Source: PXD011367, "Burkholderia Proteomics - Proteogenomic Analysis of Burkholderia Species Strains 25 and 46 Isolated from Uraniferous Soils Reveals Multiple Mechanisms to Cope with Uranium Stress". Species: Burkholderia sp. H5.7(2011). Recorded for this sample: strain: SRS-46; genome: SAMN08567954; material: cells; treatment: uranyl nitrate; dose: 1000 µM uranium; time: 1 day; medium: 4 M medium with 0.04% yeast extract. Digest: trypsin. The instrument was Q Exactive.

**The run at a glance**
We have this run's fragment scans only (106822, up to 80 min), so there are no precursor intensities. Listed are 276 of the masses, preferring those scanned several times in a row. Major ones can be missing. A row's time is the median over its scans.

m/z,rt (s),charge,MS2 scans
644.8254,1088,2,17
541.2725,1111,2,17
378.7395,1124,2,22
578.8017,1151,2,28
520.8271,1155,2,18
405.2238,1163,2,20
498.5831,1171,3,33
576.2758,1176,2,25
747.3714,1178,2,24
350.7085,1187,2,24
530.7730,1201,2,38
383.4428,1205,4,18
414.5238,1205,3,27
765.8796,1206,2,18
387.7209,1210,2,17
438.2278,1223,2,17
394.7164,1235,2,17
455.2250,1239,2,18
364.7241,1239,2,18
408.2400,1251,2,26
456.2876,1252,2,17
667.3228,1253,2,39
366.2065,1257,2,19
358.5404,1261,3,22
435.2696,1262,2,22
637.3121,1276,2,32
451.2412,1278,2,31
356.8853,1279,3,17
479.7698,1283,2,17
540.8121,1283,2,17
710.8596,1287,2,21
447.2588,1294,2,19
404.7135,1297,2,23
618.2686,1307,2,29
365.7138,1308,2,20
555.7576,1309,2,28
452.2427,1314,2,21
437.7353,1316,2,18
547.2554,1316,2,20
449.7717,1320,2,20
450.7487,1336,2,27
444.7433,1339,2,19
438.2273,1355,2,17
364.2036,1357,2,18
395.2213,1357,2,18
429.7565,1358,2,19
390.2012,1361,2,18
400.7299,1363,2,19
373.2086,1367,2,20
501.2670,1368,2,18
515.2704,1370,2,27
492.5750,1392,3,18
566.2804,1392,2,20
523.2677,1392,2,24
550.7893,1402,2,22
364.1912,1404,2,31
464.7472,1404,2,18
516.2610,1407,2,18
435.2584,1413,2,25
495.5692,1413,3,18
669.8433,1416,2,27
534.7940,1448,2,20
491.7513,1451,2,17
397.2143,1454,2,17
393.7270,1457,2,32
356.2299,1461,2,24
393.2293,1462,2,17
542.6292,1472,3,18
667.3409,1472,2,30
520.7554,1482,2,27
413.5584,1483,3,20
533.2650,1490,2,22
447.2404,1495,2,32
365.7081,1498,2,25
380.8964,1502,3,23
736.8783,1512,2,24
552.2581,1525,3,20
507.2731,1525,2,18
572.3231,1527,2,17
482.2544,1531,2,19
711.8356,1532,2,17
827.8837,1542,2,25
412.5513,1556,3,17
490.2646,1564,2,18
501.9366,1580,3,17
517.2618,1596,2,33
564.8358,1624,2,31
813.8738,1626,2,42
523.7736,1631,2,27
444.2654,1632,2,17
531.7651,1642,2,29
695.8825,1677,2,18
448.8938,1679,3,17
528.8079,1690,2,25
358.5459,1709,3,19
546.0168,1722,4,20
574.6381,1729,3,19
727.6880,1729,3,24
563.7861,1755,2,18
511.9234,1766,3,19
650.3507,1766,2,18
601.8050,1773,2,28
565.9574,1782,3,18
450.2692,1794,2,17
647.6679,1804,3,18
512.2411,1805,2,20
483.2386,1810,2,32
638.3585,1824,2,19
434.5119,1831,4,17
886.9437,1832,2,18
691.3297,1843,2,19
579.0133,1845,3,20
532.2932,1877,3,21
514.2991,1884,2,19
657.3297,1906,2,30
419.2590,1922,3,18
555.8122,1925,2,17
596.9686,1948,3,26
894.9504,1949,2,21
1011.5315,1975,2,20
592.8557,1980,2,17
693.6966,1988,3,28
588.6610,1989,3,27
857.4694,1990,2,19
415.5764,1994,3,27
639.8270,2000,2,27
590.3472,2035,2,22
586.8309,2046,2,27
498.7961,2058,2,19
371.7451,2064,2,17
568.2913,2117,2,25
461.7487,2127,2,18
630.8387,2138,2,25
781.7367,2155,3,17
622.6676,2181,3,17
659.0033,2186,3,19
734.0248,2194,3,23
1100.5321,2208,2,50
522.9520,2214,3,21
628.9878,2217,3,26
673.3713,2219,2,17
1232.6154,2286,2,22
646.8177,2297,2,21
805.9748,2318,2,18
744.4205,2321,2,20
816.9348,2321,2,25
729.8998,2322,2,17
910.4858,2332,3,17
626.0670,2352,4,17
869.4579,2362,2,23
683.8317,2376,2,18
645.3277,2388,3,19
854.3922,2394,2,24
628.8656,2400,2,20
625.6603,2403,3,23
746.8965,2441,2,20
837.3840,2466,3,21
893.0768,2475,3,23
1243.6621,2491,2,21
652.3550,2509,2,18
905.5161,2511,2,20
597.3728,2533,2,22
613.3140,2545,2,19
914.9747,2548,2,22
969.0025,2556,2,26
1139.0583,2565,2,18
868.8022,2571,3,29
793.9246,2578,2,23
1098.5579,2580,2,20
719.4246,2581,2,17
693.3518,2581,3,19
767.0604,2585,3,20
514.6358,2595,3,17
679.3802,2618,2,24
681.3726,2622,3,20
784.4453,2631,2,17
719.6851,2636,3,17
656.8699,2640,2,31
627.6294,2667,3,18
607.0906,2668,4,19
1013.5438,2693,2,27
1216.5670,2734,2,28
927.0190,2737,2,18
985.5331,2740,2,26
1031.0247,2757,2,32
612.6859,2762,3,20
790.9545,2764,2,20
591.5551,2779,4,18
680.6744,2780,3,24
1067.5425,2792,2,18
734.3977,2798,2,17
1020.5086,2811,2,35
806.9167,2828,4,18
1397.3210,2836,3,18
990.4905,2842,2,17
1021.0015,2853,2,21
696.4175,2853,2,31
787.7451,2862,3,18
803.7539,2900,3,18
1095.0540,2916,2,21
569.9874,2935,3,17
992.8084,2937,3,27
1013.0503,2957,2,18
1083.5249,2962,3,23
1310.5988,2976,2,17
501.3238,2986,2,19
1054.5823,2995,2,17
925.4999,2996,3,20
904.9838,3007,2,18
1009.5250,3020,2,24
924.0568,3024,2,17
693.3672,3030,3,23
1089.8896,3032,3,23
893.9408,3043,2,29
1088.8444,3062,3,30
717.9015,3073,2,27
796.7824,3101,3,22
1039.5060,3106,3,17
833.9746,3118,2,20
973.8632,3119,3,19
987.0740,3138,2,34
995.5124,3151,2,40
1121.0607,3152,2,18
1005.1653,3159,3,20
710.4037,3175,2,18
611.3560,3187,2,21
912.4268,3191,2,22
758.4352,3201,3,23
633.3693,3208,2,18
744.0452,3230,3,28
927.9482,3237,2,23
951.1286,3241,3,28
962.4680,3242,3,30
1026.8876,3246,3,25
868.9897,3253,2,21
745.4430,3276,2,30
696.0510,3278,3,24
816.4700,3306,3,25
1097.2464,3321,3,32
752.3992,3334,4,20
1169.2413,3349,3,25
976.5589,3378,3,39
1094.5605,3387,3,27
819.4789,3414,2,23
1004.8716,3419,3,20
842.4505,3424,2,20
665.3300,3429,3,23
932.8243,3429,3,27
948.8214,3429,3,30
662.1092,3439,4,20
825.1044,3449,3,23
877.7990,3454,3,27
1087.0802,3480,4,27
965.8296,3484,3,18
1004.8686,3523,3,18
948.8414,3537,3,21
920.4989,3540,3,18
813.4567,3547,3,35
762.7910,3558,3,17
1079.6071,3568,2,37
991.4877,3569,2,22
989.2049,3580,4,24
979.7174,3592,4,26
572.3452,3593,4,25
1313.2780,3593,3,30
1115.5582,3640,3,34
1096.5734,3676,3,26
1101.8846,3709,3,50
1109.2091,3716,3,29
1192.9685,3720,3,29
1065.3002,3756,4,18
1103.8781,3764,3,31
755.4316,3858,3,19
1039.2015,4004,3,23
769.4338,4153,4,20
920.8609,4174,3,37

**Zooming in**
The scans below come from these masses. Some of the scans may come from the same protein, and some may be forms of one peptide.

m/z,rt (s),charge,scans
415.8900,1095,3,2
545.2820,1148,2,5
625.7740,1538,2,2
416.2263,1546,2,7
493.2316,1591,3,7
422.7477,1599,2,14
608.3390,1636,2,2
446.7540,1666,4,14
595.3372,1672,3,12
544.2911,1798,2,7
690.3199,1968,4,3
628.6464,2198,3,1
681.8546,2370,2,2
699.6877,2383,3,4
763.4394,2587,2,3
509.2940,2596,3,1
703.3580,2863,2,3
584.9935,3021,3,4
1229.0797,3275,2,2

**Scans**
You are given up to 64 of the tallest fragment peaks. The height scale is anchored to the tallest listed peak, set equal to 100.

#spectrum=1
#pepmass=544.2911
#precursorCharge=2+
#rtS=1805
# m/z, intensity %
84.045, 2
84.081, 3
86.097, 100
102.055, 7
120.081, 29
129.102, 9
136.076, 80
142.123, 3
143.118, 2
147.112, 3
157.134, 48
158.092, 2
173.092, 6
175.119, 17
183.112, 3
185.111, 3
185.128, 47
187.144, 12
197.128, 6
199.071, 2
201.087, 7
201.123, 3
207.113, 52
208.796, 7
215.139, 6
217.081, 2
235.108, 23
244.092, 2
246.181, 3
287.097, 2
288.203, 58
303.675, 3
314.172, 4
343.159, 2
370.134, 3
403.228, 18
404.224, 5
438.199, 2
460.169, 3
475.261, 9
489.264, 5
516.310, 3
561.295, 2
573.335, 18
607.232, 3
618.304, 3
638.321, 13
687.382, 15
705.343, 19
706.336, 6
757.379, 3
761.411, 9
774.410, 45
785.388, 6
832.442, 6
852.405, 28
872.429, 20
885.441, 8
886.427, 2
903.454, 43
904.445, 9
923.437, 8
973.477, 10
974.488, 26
Labelled peaks:
84.045	imm. E-H2O
86.097	imm. L/I
102.055	imm. E
157.134	a2+
158.092	y1-NH3+
173.092	internal-AE-CO
175.119	y1+
185.128	b2+
199.071	internal-ES-H2O
201.087	internal-AE
217.081	internal-ES
288.203	y2+
314.172	b3+
403.228	y3+
516.310	y4+
573.335	y5+
687.382	y6+
757.379	y7-NH3+
774.410	y7+
885.441	y8-H2O+
886.427	y8-NH3+
903.454	y8+
974.488	y9+
Candidates:
  LAESNGIDIR, secure
Probable co-eluting peptide: ITSFYATQR [z=2] - b2+ 215.139, y3+ 404.224, y4+ 475.261, y5+ 638.321, y7+ 872.429, y8+ 973.477

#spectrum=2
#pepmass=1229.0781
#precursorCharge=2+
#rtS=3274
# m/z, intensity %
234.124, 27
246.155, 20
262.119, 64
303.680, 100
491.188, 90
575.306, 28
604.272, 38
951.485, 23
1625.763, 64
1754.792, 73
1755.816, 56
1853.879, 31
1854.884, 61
Labelled peaks:
234.124	a2+
246.155	y2+
262.119	b2+
491.188	b4+
575.306	y5+
604.272	b5+
1625.763	y14+
1754.792	y15+
1853.879	y16+
1854.884	y16+ isotope
Candidates:
  NFNDIVEGDQFEVFEVTEVAR, probable

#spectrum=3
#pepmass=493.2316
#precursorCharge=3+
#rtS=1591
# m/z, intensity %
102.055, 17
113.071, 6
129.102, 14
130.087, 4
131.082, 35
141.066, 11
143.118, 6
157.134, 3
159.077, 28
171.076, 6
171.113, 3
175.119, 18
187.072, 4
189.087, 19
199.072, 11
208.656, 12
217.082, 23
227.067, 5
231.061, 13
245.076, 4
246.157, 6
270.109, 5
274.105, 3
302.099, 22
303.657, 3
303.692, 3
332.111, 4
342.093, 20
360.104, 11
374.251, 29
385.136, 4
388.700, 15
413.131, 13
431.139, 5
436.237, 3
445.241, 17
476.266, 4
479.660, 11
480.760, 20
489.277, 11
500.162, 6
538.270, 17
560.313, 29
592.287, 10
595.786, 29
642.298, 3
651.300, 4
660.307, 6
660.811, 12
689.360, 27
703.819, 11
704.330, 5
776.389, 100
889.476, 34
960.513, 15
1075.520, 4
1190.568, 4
Labelled peaks:
102.055	imm. E
131.082	a2+
141.066	b2-H2O+
159.077	b2+
175.119	y1+
187.072	internal-DA
189.087	internal-SE-CO
199.072	internal-SE-H2O
217.082	internal-SE
227.067	internal-ED-H2O
231.061	internal-DD
245.076	internal-ED
246.157	y2+
270.109	b3-H2O+
302.099	internal-DDA
332.111	internal-SED
342.093	internal-EDD-H2O
360.104	internal-EDD
374.251	y3+
385.136	b4-H2O+
388.700	y7++
431.139	internal-EDDA
436.237	y8-H2O++
445.241	y8++
480.760	y9++
489.277	y4+
500.162	b5-H2O+
538.270	y10++
560.313	y5+
595.786	y11++
651.300	y12-H2O++
660.307	y12++
689.360	y6+
703.819	y13++
776.389	y7+
889.476	y8+
960.513	y9+
1190.568	y11+
Candidates:
  ASEDDALSEADKAR, secure

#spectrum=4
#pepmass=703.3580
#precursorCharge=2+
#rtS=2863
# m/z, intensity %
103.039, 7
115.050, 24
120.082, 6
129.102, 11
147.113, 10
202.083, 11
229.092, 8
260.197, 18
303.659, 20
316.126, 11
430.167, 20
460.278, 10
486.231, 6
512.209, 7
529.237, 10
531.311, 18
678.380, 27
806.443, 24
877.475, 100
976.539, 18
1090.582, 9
Labelled peaks:
115.050	b1+
120.082	imm. F
129.102	y1-H2O+
147.113	y1+
202.083	b2+
229.092	internal-NN
260.197	y2+
316.126	b3+
430.167	b4+
460.278	y4+
512.209	b5-NH3+
529.237	b5+
531.311	y5+
678.380	y6+
806.443	y7+
877.475	y8+
976.539	y9+
1090.582	y10+
Candidates:
  [Carbamyl]-ASNNVAQFAAELK, probable

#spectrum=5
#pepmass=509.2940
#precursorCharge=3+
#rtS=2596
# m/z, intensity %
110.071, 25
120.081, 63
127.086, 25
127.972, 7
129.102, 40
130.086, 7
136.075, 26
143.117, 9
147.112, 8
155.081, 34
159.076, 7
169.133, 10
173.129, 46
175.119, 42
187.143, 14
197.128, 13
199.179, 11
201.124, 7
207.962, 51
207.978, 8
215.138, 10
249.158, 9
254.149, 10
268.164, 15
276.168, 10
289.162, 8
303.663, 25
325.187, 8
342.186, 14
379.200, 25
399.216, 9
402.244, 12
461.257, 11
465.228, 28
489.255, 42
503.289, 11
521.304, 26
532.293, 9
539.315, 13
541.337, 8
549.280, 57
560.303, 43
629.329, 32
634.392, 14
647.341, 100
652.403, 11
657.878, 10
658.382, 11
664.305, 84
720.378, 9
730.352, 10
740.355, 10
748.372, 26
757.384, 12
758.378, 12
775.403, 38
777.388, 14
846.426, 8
Labelled peaks:
127.086	a2+
155.081	b2+
175.119	y1+
254.149	b3+
268.164	internal-PVA
289.162	y2+
325.187	b4+
379.200	y7-H2O++
402.244	y3+
503.289	y4+
521.304	b6-H2O+
539.315	b6+
560.303	y5+
629.329	y6-H2O+
634.392	b7-H2O+
647.341	y6+
652.403	b7+
757.384	y7-H2O+
758.378	y7-NH3+
775.403	y7+
Candidates:
  GPVATILVQSGTLNR, secure

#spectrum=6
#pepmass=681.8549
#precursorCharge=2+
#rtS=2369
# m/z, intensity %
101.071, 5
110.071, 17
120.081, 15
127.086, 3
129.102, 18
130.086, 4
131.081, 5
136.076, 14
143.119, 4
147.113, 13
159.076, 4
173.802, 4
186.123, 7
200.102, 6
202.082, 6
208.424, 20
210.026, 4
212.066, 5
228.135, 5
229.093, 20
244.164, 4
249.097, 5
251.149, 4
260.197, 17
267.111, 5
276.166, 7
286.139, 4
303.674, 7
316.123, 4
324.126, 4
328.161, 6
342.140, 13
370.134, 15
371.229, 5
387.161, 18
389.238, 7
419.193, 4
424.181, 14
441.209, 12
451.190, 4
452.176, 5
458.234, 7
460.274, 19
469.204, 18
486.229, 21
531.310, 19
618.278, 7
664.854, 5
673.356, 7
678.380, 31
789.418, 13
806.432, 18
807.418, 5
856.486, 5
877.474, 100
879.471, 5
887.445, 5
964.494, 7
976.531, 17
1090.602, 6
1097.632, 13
Compared with scan 4, this peptide measures about 43.01 Da lighter. Shared peaks include that scan's y1+, y2+, y4+, y5+, y6+, y7+ and y8+. Shifted by that mass: scan 4's b2+ to 159.076, b4+ to 387.161, b5+ to 486.229.
Labelled peaks:
101.071	imm. Q
120.081	imm. F
129.102	y1-H2O+
130.086	y1-NH3+
131.081	a2+
147.113	y1+
159.076	b2+
200.102	internal-AQ
202.082	internal-SN
229.093	internal-NN
260.197	y2+
316.123	internal-SNN
328.161	internal-NNV
370.134	b4-NH3+
371.229	y3-H2O+
387.161	b4+
389.238	y3+
419.193	internal-FAAE
458.234	a5+
460.274	y4+
469.204	b5-NH3+
486.229	b5+
531.310	y5+
678.380	y6+
789.418	y7-NH3+
806.432	y7+
877.474	y8+
Candidates:
  ASNNVAQFAAELK, secure

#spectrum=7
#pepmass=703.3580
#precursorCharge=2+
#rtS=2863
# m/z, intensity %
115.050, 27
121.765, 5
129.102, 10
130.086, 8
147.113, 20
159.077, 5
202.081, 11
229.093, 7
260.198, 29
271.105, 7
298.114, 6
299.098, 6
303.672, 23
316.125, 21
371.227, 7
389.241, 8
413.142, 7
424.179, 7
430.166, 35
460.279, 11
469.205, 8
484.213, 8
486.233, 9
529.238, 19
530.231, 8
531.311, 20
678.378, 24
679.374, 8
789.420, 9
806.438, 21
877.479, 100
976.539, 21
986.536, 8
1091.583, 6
Same precursor as scan 4 and at about the same time. The peaks in common include that scan's y1+, y2+, y4+, y5+, y6+, y7+, y8+ and y9+.
Labelled peaks:
115.050	b1+
129.102	y1-H2O+
130.086	y1-NH3+
147.113	y1+
202.081	b2+
229.093	internal-NN
260.198	y2+
298.114	b3-H2O+
299.098	b3-NH3+
316.125	b3+
371.227	y3-H2O+
389.241	y3+
413.142	b4-NH3+
430.166	b4+
460.279	y4+
529.238	b5+
531.311	y5+
678.378	y6+
789.420	y7-NH3+
806.438	y7+
877.479	y8+
976.539	y9+
Candidates:
  [Carbamyl]-ASNNVAQFAAELK, probable

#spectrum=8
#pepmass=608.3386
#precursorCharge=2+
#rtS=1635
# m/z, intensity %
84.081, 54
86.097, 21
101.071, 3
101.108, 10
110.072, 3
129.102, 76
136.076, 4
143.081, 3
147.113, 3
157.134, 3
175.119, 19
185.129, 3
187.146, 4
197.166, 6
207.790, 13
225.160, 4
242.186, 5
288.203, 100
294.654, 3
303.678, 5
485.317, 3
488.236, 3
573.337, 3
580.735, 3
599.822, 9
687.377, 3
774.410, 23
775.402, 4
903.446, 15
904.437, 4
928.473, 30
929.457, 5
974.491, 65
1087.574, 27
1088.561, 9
Against scan 1, the neutral mass is about 128.10 Da heavier. Recurring here: that scan's y1+, y2+, y5+, y6+, y7+, y8+ and y9+.
Labelled peaks:
84.081	imm. K-NH3
86.097	imm. L/I
101.108	a1+
157.134	internal-LA-CO
175.119	y1+
185.129	internal-LA
225.160	b2-NH3+
242.186	b2+
288.203	y2+
573.337	y5+
599.822	p-NH3++
687.377	y6+
774.410	y7+
903.446	y8+
928.473	b9+
974.491	y9+
1087.574	y10+
Candidates:
  KLAESNGIDIR, secure

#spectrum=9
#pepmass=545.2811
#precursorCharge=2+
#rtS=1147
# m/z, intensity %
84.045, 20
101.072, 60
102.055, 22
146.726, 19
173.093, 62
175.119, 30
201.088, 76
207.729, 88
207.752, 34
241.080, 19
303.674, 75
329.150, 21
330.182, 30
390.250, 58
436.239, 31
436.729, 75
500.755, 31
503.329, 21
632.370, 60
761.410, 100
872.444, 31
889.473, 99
Labelled peaks:
84.045	imm. E-H2O
101.072	imm. Q
102.055	imm. E
173.093	a2+
175.119	y1+
201.088	b2+
329.150	b3+
390.250	y3+
436.239	y7-H2O++
436.729	y7-NH3++
500.755	y8-H2O++
503.329	y4+
632.370	y5+
761.410	y6+
872.444	y7-NH3+
889.473	y7+
Candidates:
  AEQEEISKR, secure

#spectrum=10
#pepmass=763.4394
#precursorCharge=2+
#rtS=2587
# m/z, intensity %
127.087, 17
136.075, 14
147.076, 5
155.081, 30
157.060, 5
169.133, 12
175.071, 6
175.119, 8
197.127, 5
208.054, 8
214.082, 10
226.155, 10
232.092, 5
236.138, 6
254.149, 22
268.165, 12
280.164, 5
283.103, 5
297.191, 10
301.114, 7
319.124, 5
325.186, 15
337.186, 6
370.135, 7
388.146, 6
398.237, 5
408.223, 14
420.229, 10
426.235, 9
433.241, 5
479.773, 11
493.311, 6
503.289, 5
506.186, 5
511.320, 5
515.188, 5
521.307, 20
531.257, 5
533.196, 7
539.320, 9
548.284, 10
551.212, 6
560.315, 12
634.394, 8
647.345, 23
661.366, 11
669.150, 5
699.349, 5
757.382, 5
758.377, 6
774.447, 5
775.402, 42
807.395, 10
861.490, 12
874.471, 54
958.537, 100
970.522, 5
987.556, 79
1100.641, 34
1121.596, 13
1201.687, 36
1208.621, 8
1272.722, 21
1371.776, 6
Same neutral mass as scan 5, at another charge and at about the same time. The peaks in common include that scan's b3+, b4+, b6+, y1+, y4+, y5+, y6+ and y7+.
Labelled peaks:
127.087	a2+
155.081	b2+
169.133	internal-PV-CO
175.119	y1+
197.127	internal-PV
226.155	a3+
236.138	b3-H2O+
254.149	b3+
268.165	internal-PVA
297.191	a4+
325.186	b4+
398.237	a5+
408.223	b5-H2O+
426.235	b5+
503.289	y4+
511.320	a6+
521.307	b6-H2O+
539.320	b6+
560.315	y5+
634.394	b7-H2O+
647.345	y6+
758.377	y7-NH3+
775.402	y7+
874.471	y8+
970.522	y9-NH3+
987.556	y9+
1100.641	y10+
1201.687	y11+
1272.722	y12+
Candidates:
  GPVATILVQSGTLNR, secure
Probable co-eluting peptide: SSGSSYPSLLQC[Carbamidomethyl]LK [z=2] - b2+ 175.071, b3+ 232.092, b4+ 319.124, y3+ 420.229, y4+ 548.284, y5+ 661.366, y8+ 958.537, y9+ 1121.596

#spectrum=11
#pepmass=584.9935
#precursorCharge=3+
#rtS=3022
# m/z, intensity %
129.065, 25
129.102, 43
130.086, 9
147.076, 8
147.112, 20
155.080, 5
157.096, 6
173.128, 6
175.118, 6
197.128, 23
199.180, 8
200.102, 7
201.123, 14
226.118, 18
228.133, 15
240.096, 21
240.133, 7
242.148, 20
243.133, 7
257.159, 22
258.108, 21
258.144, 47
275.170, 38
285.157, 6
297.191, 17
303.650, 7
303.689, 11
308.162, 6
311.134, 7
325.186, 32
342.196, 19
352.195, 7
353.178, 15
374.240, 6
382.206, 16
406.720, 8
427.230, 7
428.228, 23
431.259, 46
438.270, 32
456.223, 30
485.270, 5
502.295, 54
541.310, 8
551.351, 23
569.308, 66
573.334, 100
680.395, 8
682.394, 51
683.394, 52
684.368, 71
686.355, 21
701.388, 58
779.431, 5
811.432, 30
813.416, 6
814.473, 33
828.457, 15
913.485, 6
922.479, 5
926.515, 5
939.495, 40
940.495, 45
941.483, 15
Labelled peaks:
129.065	internal-AG
129.102	y1-H2O+
130.086	y1-NH3+
147.112	y1+
157.096	internal-GV
200.102	internal-QA
226.118	internal-PAG
228.133	internal-VQ
240.096	internal-EQ-H2O
242.148	internal-QL
243.133	internal-LE
257.159	y2-H2O+
258.108	internal-EQ
258.144	y2-NH3+
275.170	y2+
285.157	internal-GVQ
325.186	internal-PAGV
374.240	y3+
428.228	a5+
431.259	y4+
438.270	internal-PAGVL
456.223	b5+
485.270	y5-NH3+
502.295	y5+
541.310	a6+
551.351	internal-PAGVLL
569.308	b6+
573.334	y6+
682.394	b7+
684.368	y7-NH3+
701.388	y7+
811.432	b8+
814.473	y8+
939.495	b9+
940.495	b9+ isotope
Candidates:
  MPAGVLLEQLQAAGVQK, secure

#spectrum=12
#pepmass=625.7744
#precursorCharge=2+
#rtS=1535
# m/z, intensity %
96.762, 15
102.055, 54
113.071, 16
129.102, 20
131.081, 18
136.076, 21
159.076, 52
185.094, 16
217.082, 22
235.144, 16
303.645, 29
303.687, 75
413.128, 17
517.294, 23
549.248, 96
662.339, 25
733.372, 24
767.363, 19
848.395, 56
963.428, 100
Against scan 3, this peptide measures about 227.14 Da lighter. Shared peaks include that scan's b2+. Moved by the same mass: scan 3's y7+ to 549.248 (y5+ here), y8+ to 662.339 (y6+ here), y9+ to 733.372 (y7+ here), y11+ to 963.428 (y9+ here).
Labelled peaks:
102.055	imm. E
129.102	y1-H2O+
131.081	a2+
159.076	b2+
217.082	internal-SE
549.248	y5+
662.339	y6+
733.372	y7+
848.395	y8+
963.428	y9+
Candidates:
  ASEDDALSEADK, secure

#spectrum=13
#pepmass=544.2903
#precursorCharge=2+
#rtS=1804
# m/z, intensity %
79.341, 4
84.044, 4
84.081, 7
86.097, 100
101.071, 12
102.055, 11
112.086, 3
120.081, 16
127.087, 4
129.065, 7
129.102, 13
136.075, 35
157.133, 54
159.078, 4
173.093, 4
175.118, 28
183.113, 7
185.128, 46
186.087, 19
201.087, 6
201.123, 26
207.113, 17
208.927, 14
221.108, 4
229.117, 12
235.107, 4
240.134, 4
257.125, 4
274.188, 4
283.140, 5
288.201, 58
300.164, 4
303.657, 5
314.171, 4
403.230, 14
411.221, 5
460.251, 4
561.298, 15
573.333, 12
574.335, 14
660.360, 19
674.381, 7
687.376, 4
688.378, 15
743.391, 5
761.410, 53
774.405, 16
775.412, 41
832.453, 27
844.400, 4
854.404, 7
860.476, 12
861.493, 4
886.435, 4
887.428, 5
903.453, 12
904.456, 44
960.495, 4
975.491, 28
The same precursor as scan 1 and at about the same time. Recurring here: that scan's b3+, y1+, y2+, y3+, y5+, y6+, y7+ and y8+.
Labelled peaks:
84.044	imm. E-H2O
86.097	imm. L/I
102.055	imm. E
112.086	imm. R-NH3
157.133	a2+
175.118	y1+
185.128	b2+
288.201	y2+
314.171	b3+
403.230	y3+
573.333	y5+
687.376	y6+
774.405	y7+
886.435	y8-NH3+
903.453	y8+
Candidates:
  LAESNGIDIR, secure

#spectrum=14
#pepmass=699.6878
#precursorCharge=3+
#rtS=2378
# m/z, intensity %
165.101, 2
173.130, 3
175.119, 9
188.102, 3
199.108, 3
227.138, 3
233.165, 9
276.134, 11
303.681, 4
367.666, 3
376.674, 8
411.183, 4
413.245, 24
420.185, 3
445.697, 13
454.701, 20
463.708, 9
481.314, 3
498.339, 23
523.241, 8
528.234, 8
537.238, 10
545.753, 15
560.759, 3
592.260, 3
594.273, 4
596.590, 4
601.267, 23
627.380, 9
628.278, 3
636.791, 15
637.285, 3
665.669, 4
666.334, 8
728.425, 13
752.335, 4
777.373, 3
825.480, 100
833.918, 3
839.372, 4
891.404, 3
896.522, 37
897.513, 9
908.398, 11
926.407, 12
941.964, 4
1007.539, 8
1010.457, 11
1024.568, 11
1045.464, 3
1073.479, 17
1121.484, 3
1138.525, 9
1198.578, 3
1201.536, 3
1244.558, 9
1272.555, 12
Labelled peaks:
199.108	internal-PT
276.134	internal-FQ
367.666	b7-H2O++
376.674	b7++
411.183	b8-H2O++
413.245	y7++
420.185	b8++
454.701	b9-H2O++
463.708	b9++
481.314	y4-NH3+
498.339	y4+
528.234	b10-H2O++
537.238	b10++
592.260	b11-H2O++
594.273	b5+
601.267	b11++
627.380	y5+
628.278	b12-NH3++
636.791	b12++
728.425	y6+
752.335	b7+
825.480	y7+
839.372	b8+
896.522	y8+
908.398	b9-H2O+
926.407	b9+
1007.539	y9-NH3+
1024.568	y9+
1073.479	b10+
1201.536	b11+
1272.555	b12+
Candidates:
  GRHQDSASSFQAPTEPIVR[Methyl], outside chance
  GRHQDSASSFQAPTE[Methyl]PIVR, outside chance
The site of the modification is ambiguous.

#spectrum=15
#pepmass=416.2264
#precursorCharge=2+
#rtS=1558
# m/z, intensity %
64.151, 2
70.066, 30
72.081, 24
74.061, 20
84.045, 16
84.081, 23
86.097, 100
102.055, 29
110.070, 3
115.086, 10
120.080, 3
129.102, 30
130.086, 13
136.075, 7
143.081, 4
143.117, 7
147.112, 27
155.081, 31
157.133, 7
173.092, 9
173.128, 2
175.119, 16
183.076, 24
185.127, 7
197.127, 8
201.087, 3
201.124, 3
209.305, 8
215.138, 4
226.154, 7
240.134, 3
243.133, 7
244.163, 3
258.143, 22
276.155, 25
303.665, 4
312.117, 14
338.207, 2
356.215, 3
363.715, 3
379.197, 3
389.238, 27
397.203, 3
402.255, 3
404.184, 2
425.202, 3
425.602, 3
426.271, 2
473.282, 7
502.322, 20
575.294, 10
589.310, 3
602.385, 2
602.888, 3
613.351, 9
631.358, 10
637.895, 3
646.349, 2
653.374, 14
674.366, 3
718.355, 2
Labelled peaks:
84.045	imm. E-H2O
84.081	imm. K-NH3
86.097	imm. L/I
102.055	a1+
129.102	y1-H2O+
130.086	y1-NH3+
147.112	y1+
173.092	a2+
183.076	b2-H2O+
201.087	b2+
215.138	internal-EL-CO
243.133	internal-EL
258.143	y2-H2O+
276.155	y2+
312.117	b3-H2O+
338.207	internal-ELL-H2O
356.215	internal-ELL
389.238	y3+
425.202	b4-H2O+
502.322	y4+
613.351	y5-H2O+
631.358	y5+
Candidates:
  EAELLEK, secure

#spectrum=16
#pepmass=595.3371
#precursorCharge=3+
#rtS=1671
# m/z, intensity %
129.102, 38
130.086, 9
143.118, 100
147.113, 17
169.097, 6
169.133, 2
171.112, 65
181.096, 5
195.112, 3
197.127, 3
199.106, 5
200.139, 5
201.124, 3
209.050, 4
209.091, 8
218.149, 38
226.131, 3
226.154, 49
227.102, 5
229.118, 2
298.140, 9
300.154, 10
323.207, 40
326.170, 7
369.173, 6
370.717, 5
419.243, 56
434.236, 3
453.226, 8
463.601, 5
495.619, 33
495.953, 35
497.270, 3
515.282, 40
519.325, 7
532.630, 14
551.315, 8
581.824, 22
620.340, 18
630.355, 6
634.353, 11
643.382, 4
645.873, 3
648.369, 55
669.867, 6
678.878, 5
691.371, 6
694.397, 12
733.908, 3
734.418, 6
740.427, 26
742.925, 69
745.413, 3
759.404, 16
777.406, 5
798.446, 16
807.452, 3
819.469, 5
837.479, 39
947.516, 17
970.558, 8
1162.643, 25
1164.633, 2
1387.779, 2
Labelled peaks:
129.102	y1-H2O+
130.086	y1-NH3+
143.118	a2+
147.113	y1+
169.097	internal-PA
169.133	internal-PV-CO
171.112	b2+
195.112	internal-PP
197.127	internal-PV
199.106	internal-EP-CO
200.139	y2-H2O+
201.124	y2-NH3+
209.091	internal-EP-H2O
218.149	y2+
226.154	internal-PK
227.102	internal-EP
229.118	internal-VE
298.140	internal-PAE
300.154	b3+
323.207	internal-PPK
326.170	internal-VEP
369.173	internal-PAEA
370.717	y7++
419.243	y8++
495.619	y14+++
495.953	y14+++ isotope
497.270	y5-H2O+
515.282	y5+
519.325	internal-PPKPV
551.315	internal-PKPVE
581.824	y11++
620.340	internal-PPKPAE
643.382	y6+
645.873	y12++
648.369	internal-PPKPVE
694.397	y13++
734.418	y14-NH3++
740.427	y7+
742.925	y14++
798.446	y15-H2O++
807.452	y15++
819.469	y8-H2O+
837.479	y8+
947.516	b9+
1162.643	y11+
1387.779	y13+
Candidates:
  AVEPPKPVEPPKPAEAK, secure

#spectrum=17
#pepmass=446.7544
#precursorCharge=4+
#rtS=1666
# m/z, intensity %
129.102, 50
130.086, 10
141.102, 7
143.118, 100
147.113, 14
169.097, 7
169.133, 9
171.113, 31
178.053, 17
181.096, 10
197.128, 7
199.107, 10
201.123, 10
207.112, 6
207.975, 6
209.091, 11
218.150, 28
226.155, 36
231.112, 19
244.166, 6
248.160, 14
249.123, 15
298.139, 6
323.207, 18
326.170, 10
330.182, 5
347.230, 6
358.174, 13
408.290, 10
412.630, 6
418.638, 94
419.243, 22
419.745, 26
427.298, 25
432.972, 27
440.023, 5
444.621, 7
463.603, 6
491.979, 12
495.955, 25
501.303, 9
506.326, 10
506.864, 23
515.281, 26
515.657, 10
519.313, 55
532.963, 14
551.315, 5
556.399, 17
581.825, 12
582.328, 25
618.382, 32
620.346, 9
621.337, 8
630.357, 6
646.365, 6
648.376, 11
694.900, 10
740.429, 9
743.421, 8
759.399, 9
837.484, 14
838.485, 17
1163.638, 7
The same neutral mass as scan 16, at another charge and at about the same time. Shared peaks include that scan's b2+, y1+, y2+, y5+, y7+, y8+, y8++ and y11++.
Labelled peaks:
129.102	y1-H2O+
130.086	y1-NH3+
143.118	a2+
147.113	y1+
171.113	b2+
201.123	y2-NH3+
218.150	y2+
298.139	internal-PAE
323.207	internal-PPK
326.170	internal-VEP
419.243	y8++
515.281	y5+
551.315	internal-PKPVE
581.825	y11++
740.429	y7+
837.484	y8+
Candidates:
  AVEPPKPVEPPKPAEAK, probable

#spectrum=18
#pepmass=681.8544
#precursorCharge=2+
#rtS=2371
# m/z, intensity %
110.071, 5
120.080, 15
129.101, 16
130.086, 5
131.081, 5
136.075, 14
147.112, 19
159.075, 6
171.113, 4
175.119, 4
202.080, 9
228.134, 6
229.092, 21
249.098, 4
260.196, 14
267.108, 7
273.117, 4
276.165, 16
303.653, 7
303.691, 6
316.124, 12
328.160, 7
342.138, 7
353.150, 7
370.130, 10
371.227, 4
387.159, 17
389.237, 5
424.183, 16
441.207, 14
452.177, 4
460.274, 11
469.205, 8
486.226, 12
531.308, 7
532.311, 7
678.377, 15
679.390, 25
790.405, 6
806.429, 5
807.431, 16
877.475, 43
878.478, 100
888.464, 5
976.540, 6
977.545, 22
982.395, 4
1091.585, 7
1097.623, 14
Same precursor as scan 6 and at about the same time. The peaks in common include scan 6's y1+, y2+, y3+, y4+, y5+, y6+, y7+ and y8+.
Labelled peaks:
120.080	imm. F
129.101	y1-H2O+
130.086	y1-NH3+
131.081	a2+
147.112	y1+
159.075	b2+
260.196	y2+
273.117	b3+
316.124	internal-SNN
328.160	internal-NNV
370.130	b4-NH3+
371.227	y3-H2O+
387.159	b4+
389.237	y3+
460.274	y4+
469.205	b5-NH3+
486.226	b5+
531.308	y5+
678.377	y6+
806.429	y7+
877.475	y8+
976.540	y9+
Candidates:
  ASNNVAQFAAELK, secure

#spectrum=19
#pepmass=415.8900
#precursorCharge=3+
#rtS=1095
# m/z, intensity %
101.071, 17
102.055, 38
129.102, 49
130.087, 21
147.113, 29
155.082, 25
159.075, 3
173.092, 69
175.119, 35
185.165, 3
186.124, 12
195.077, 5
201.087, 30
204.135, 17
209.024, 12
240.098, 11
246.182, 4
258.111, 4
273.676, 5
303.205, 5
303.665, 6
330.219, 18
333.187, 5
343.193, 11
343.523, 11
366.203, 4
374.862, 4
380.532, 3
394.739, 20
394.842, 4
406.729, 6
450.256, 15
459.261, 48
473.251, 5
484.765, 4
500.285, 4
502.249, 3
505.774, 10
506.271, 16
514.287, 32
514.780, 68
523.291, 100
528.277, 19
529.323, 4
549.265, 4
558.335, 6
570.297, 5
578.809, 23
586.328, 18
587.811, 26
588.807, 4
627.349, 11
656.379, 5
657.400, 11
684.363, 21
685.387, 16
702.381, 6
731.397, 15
Labelled peaks:
101.071	imm. Q
102.055	imm. E
173.092	a2+
175.119	y1+
201.087	b2+
273.676	y4++
330.219	y5++
394.739	y6++
450.256	y7-H2O++
459.261	y7++
514.287	y8-H2O++
514.780	y8-NH3++
523.291	y8++
529.323	y4-NH3+
578.809	y9-H2O++
587.811	y9++
Candidates:
  AEQEEISKRR, secure

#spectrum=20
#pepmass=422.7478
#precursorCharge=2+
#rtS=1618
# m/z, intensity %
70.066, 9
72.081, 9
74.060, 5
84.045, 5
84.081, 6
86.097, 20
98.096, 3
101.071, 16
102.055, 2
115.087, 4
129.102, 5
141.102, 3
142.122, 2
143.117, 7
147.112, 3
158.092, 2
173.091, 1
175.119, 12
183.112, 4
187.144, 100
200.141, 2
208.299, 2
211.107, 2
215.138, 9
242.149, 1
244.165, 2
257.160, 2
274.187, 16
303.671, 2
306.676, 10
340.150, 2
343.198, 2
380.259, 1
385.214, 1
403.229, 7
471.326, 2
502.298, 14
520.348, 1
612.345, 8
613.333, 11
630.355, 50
Labelled peaks:
72.081	imm. V
74.060	a1+
84.045	imm. E-H2O
86.097	imm. L/I
101.071	imm. Q
102.055	imm. E
158.092	y1-NH3+
175.119	y1+
187.144	a2+
215.138	b2+
242.149	internal-IQ
257.160	y2-NH3+
274.187	y2+
306.676	y5-H2O++
343.198	b3+
403.229	y3+
502.298	y4+
612.345	y5-H2O+
613.333	y5-NH3+
630.355	y5+
Candidates:
  TIQVEVR, secure

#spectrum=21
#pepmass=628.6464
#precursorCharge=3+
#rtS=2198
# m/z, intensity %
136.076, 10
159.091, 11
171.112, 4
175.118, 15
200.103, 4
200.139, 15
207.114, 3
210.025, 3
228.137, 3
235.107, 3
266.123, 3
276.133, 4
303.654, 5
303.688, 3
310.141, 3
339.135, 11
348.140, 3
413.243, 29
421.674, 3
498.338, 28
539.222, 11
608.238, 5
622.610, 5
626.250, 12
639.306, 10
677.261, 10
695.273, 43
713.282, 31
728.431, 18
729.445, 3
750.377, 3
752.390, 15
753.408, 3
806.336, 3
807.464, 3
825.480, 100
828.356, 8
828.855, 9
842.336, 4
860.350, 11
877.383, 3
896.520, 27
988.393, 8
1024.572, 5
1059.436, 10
Labelled peaks:
175.118	y1+
200.103	internal-QA
207.114	internal-SF-CO
235.107	internal-SF
266.123	b2+
276.133	internal-FQ
348.140	b7-H2O++
413.243	y7++
421.674	b8-H2O++
539.222	b5+
608.238	b6-H2O+
626.250	b6+
695.273	b7-H2O+
713.282	b7+
728.431	y6+
752.390	y14++
807.464	y7-H2O+
825.480	y7+
842.336	b8-H2O+
860.350	b8+
896.520	y8+
1024.572	y9+
1059.436	b10+
Candidates:
  HQDSASSFQAPTE[Methyl]PIVR, uncertain
  HQDSASSFQAPTEPIVR[Methyl], outside chance
The site of the modification is ambiguous.

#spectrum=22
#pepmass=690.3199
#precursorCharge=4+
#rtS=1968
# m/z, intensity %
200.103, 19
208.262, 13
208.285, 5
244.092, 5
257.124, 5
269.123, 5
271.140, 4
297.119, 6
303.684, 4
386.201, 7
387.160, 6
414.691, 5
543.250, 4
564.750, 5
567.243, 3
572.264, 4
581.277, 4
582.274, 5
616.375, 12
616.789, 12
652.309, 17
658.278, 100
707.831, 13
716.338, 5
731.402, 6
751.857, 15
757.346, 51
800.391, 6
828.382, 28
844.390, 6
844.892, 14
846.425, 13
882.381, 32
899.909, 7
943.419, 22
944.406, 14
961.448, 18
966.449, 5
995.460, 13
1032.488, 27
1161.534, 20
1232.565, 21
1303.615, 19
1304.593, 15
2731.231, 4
Labelled peaks:
200.103	internal-QA
244.092	internal-DQ
257.124	internal-GQA
271.140	internal-AQA
387.160	b3+
414.691	b8++
543.250	b5+
564.750	b11++
572.264	y10-H2O++
581.277	y10++
616.375	y5+
616.789	y11++
652.309	y12++
658.278	b6+
707.831	y13-NH3++
716.338	y13++
731.402	y6+
751.857	y14++
757.346	b7+
800.391	a8+
828.382	b8+
844.390	y16++
846.425	y7+
899.909	y17-NH3++
943.419	b9+
961.448	y8+
1032.488	y9+
1161.534	y10+
1232.565	y11+
1303.615	y12+
Candidates:
  RDDVGDVADQGQAQAAEADDDAELKR, secure

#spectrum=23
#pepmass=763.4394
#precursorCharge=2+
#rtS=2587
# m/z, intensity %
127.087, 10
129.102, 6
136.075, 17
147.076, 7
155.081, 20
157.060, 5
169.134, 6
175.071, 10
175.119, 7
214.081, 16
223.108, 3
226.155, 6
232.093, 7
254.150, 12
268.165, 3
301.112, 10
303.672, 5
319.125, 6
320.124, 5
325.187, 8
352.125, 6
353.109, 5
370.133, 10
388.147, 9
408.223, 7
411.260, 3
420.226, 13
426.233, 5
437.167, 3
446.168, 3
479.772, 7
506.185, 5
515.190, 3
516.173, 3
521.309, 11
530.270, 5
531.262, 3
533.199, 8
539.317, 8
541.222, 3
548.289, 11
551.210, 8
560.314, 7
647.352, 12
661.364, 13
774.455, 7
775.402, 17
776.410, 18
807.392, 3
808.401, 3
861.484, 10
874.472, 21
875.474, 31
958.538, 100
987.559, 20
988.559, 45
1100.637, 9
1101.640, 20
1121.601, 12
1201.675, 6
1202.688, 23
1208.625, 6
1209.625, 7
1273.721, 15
The same precursor as scan 10 and at about the same time. Recurring here: that scan's y1+, y5+, y6+, y7+, y8+, y9+, y10+ and y11+.
Labelled peaks:
127.087	a2+
155.081	b2+
175.119	y1+
226.155	a3+
254.150	b3+
268.165	internal-PVA
325.187	b4+
408.223	b5-H2O+
426.233	b5+
521.309	b6-H2O+
539.317	b6+
560.314	y5+
647.352	y6+
775.402	y7+
874.472	y8+
987.559	y9+
1100.637	y10+
1201.675	y11+
Candidates:
  GPVATILVQSGTLNR, secure
Probable co-eluting peptide: SSGSSYPSLLQC[Carbamidomethyl]LK [z=2] - b2+ 175.071, b3+ 232.093, b4+ 319.125, y3+ 420.226, y6+ 774.455, y7+ 861.484, y8+ 958.538, y9+ 1121.601, y10+ 1208.625

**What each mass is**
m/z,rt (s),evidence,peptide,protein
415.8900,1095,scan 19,AEQEEISKRR,infB
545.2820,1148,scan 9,AEQEEISKR,infB
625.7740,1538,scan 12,ASEDDALSEADK,infB
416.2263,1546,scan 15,EAELLEK,infB
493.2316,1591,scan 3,ASEDDALSEADKAR,infB
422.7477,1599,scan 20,TIQVEVR,infB
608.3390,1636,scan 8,KLAESNGIDIR,a variant or close relative of infB
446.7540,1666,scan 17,AVEPPKPVEPPKPAEAK,a variant or close relative of infB
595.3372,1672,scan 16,AVEPPKPVEPPKPAEAK,a variant or close relative of infB
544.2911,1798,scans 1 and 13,LAESNGIDIR,a variant or close relative of infB
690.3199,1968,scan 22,RDDVGDVADQGQAQAAEADDDAELKR,infB
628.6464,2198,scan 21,HQDSASSFQAPTE[Methyl]PIVR (only a guess),"a variant or close relative of infB, if the peptide is right"
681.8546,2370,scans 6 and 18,ASNNVAQFAAELK,infB
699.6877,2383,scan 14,GRHQDSASSFQAPTEPIVR[Methyl] (only a guess),"a variant or close relative of infB, if the peptide is right"
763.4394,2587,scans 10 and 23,GPVATILVQSGTLNR,a variant or close relative of infB
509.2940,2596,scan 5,GPVATILVQSGTLNR,a variant or close relative of infB
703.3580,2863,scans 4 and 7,[Carbamyl]-ASNNVAQFAAELK,infB
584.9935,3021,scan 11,MPAGVLLEQLQAAGVQK,infB
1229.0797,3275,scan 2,NFNDIVEGDQFEVFEVTEVAR,a variant or close relative of infB

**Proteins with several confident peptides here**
- Scans 1, 2, 3, 4, 5, 6, 7, 8, 9, 10, 11, 12, 13, 15, 16, 17, 18, 19, 20, 22 and 23: 14 peptides of Translation initiation factor IF-2 (infB, A0A102JV47, Burkholderia ubonensis) or of its close relatives. Scans 14 and 21 may belong here too.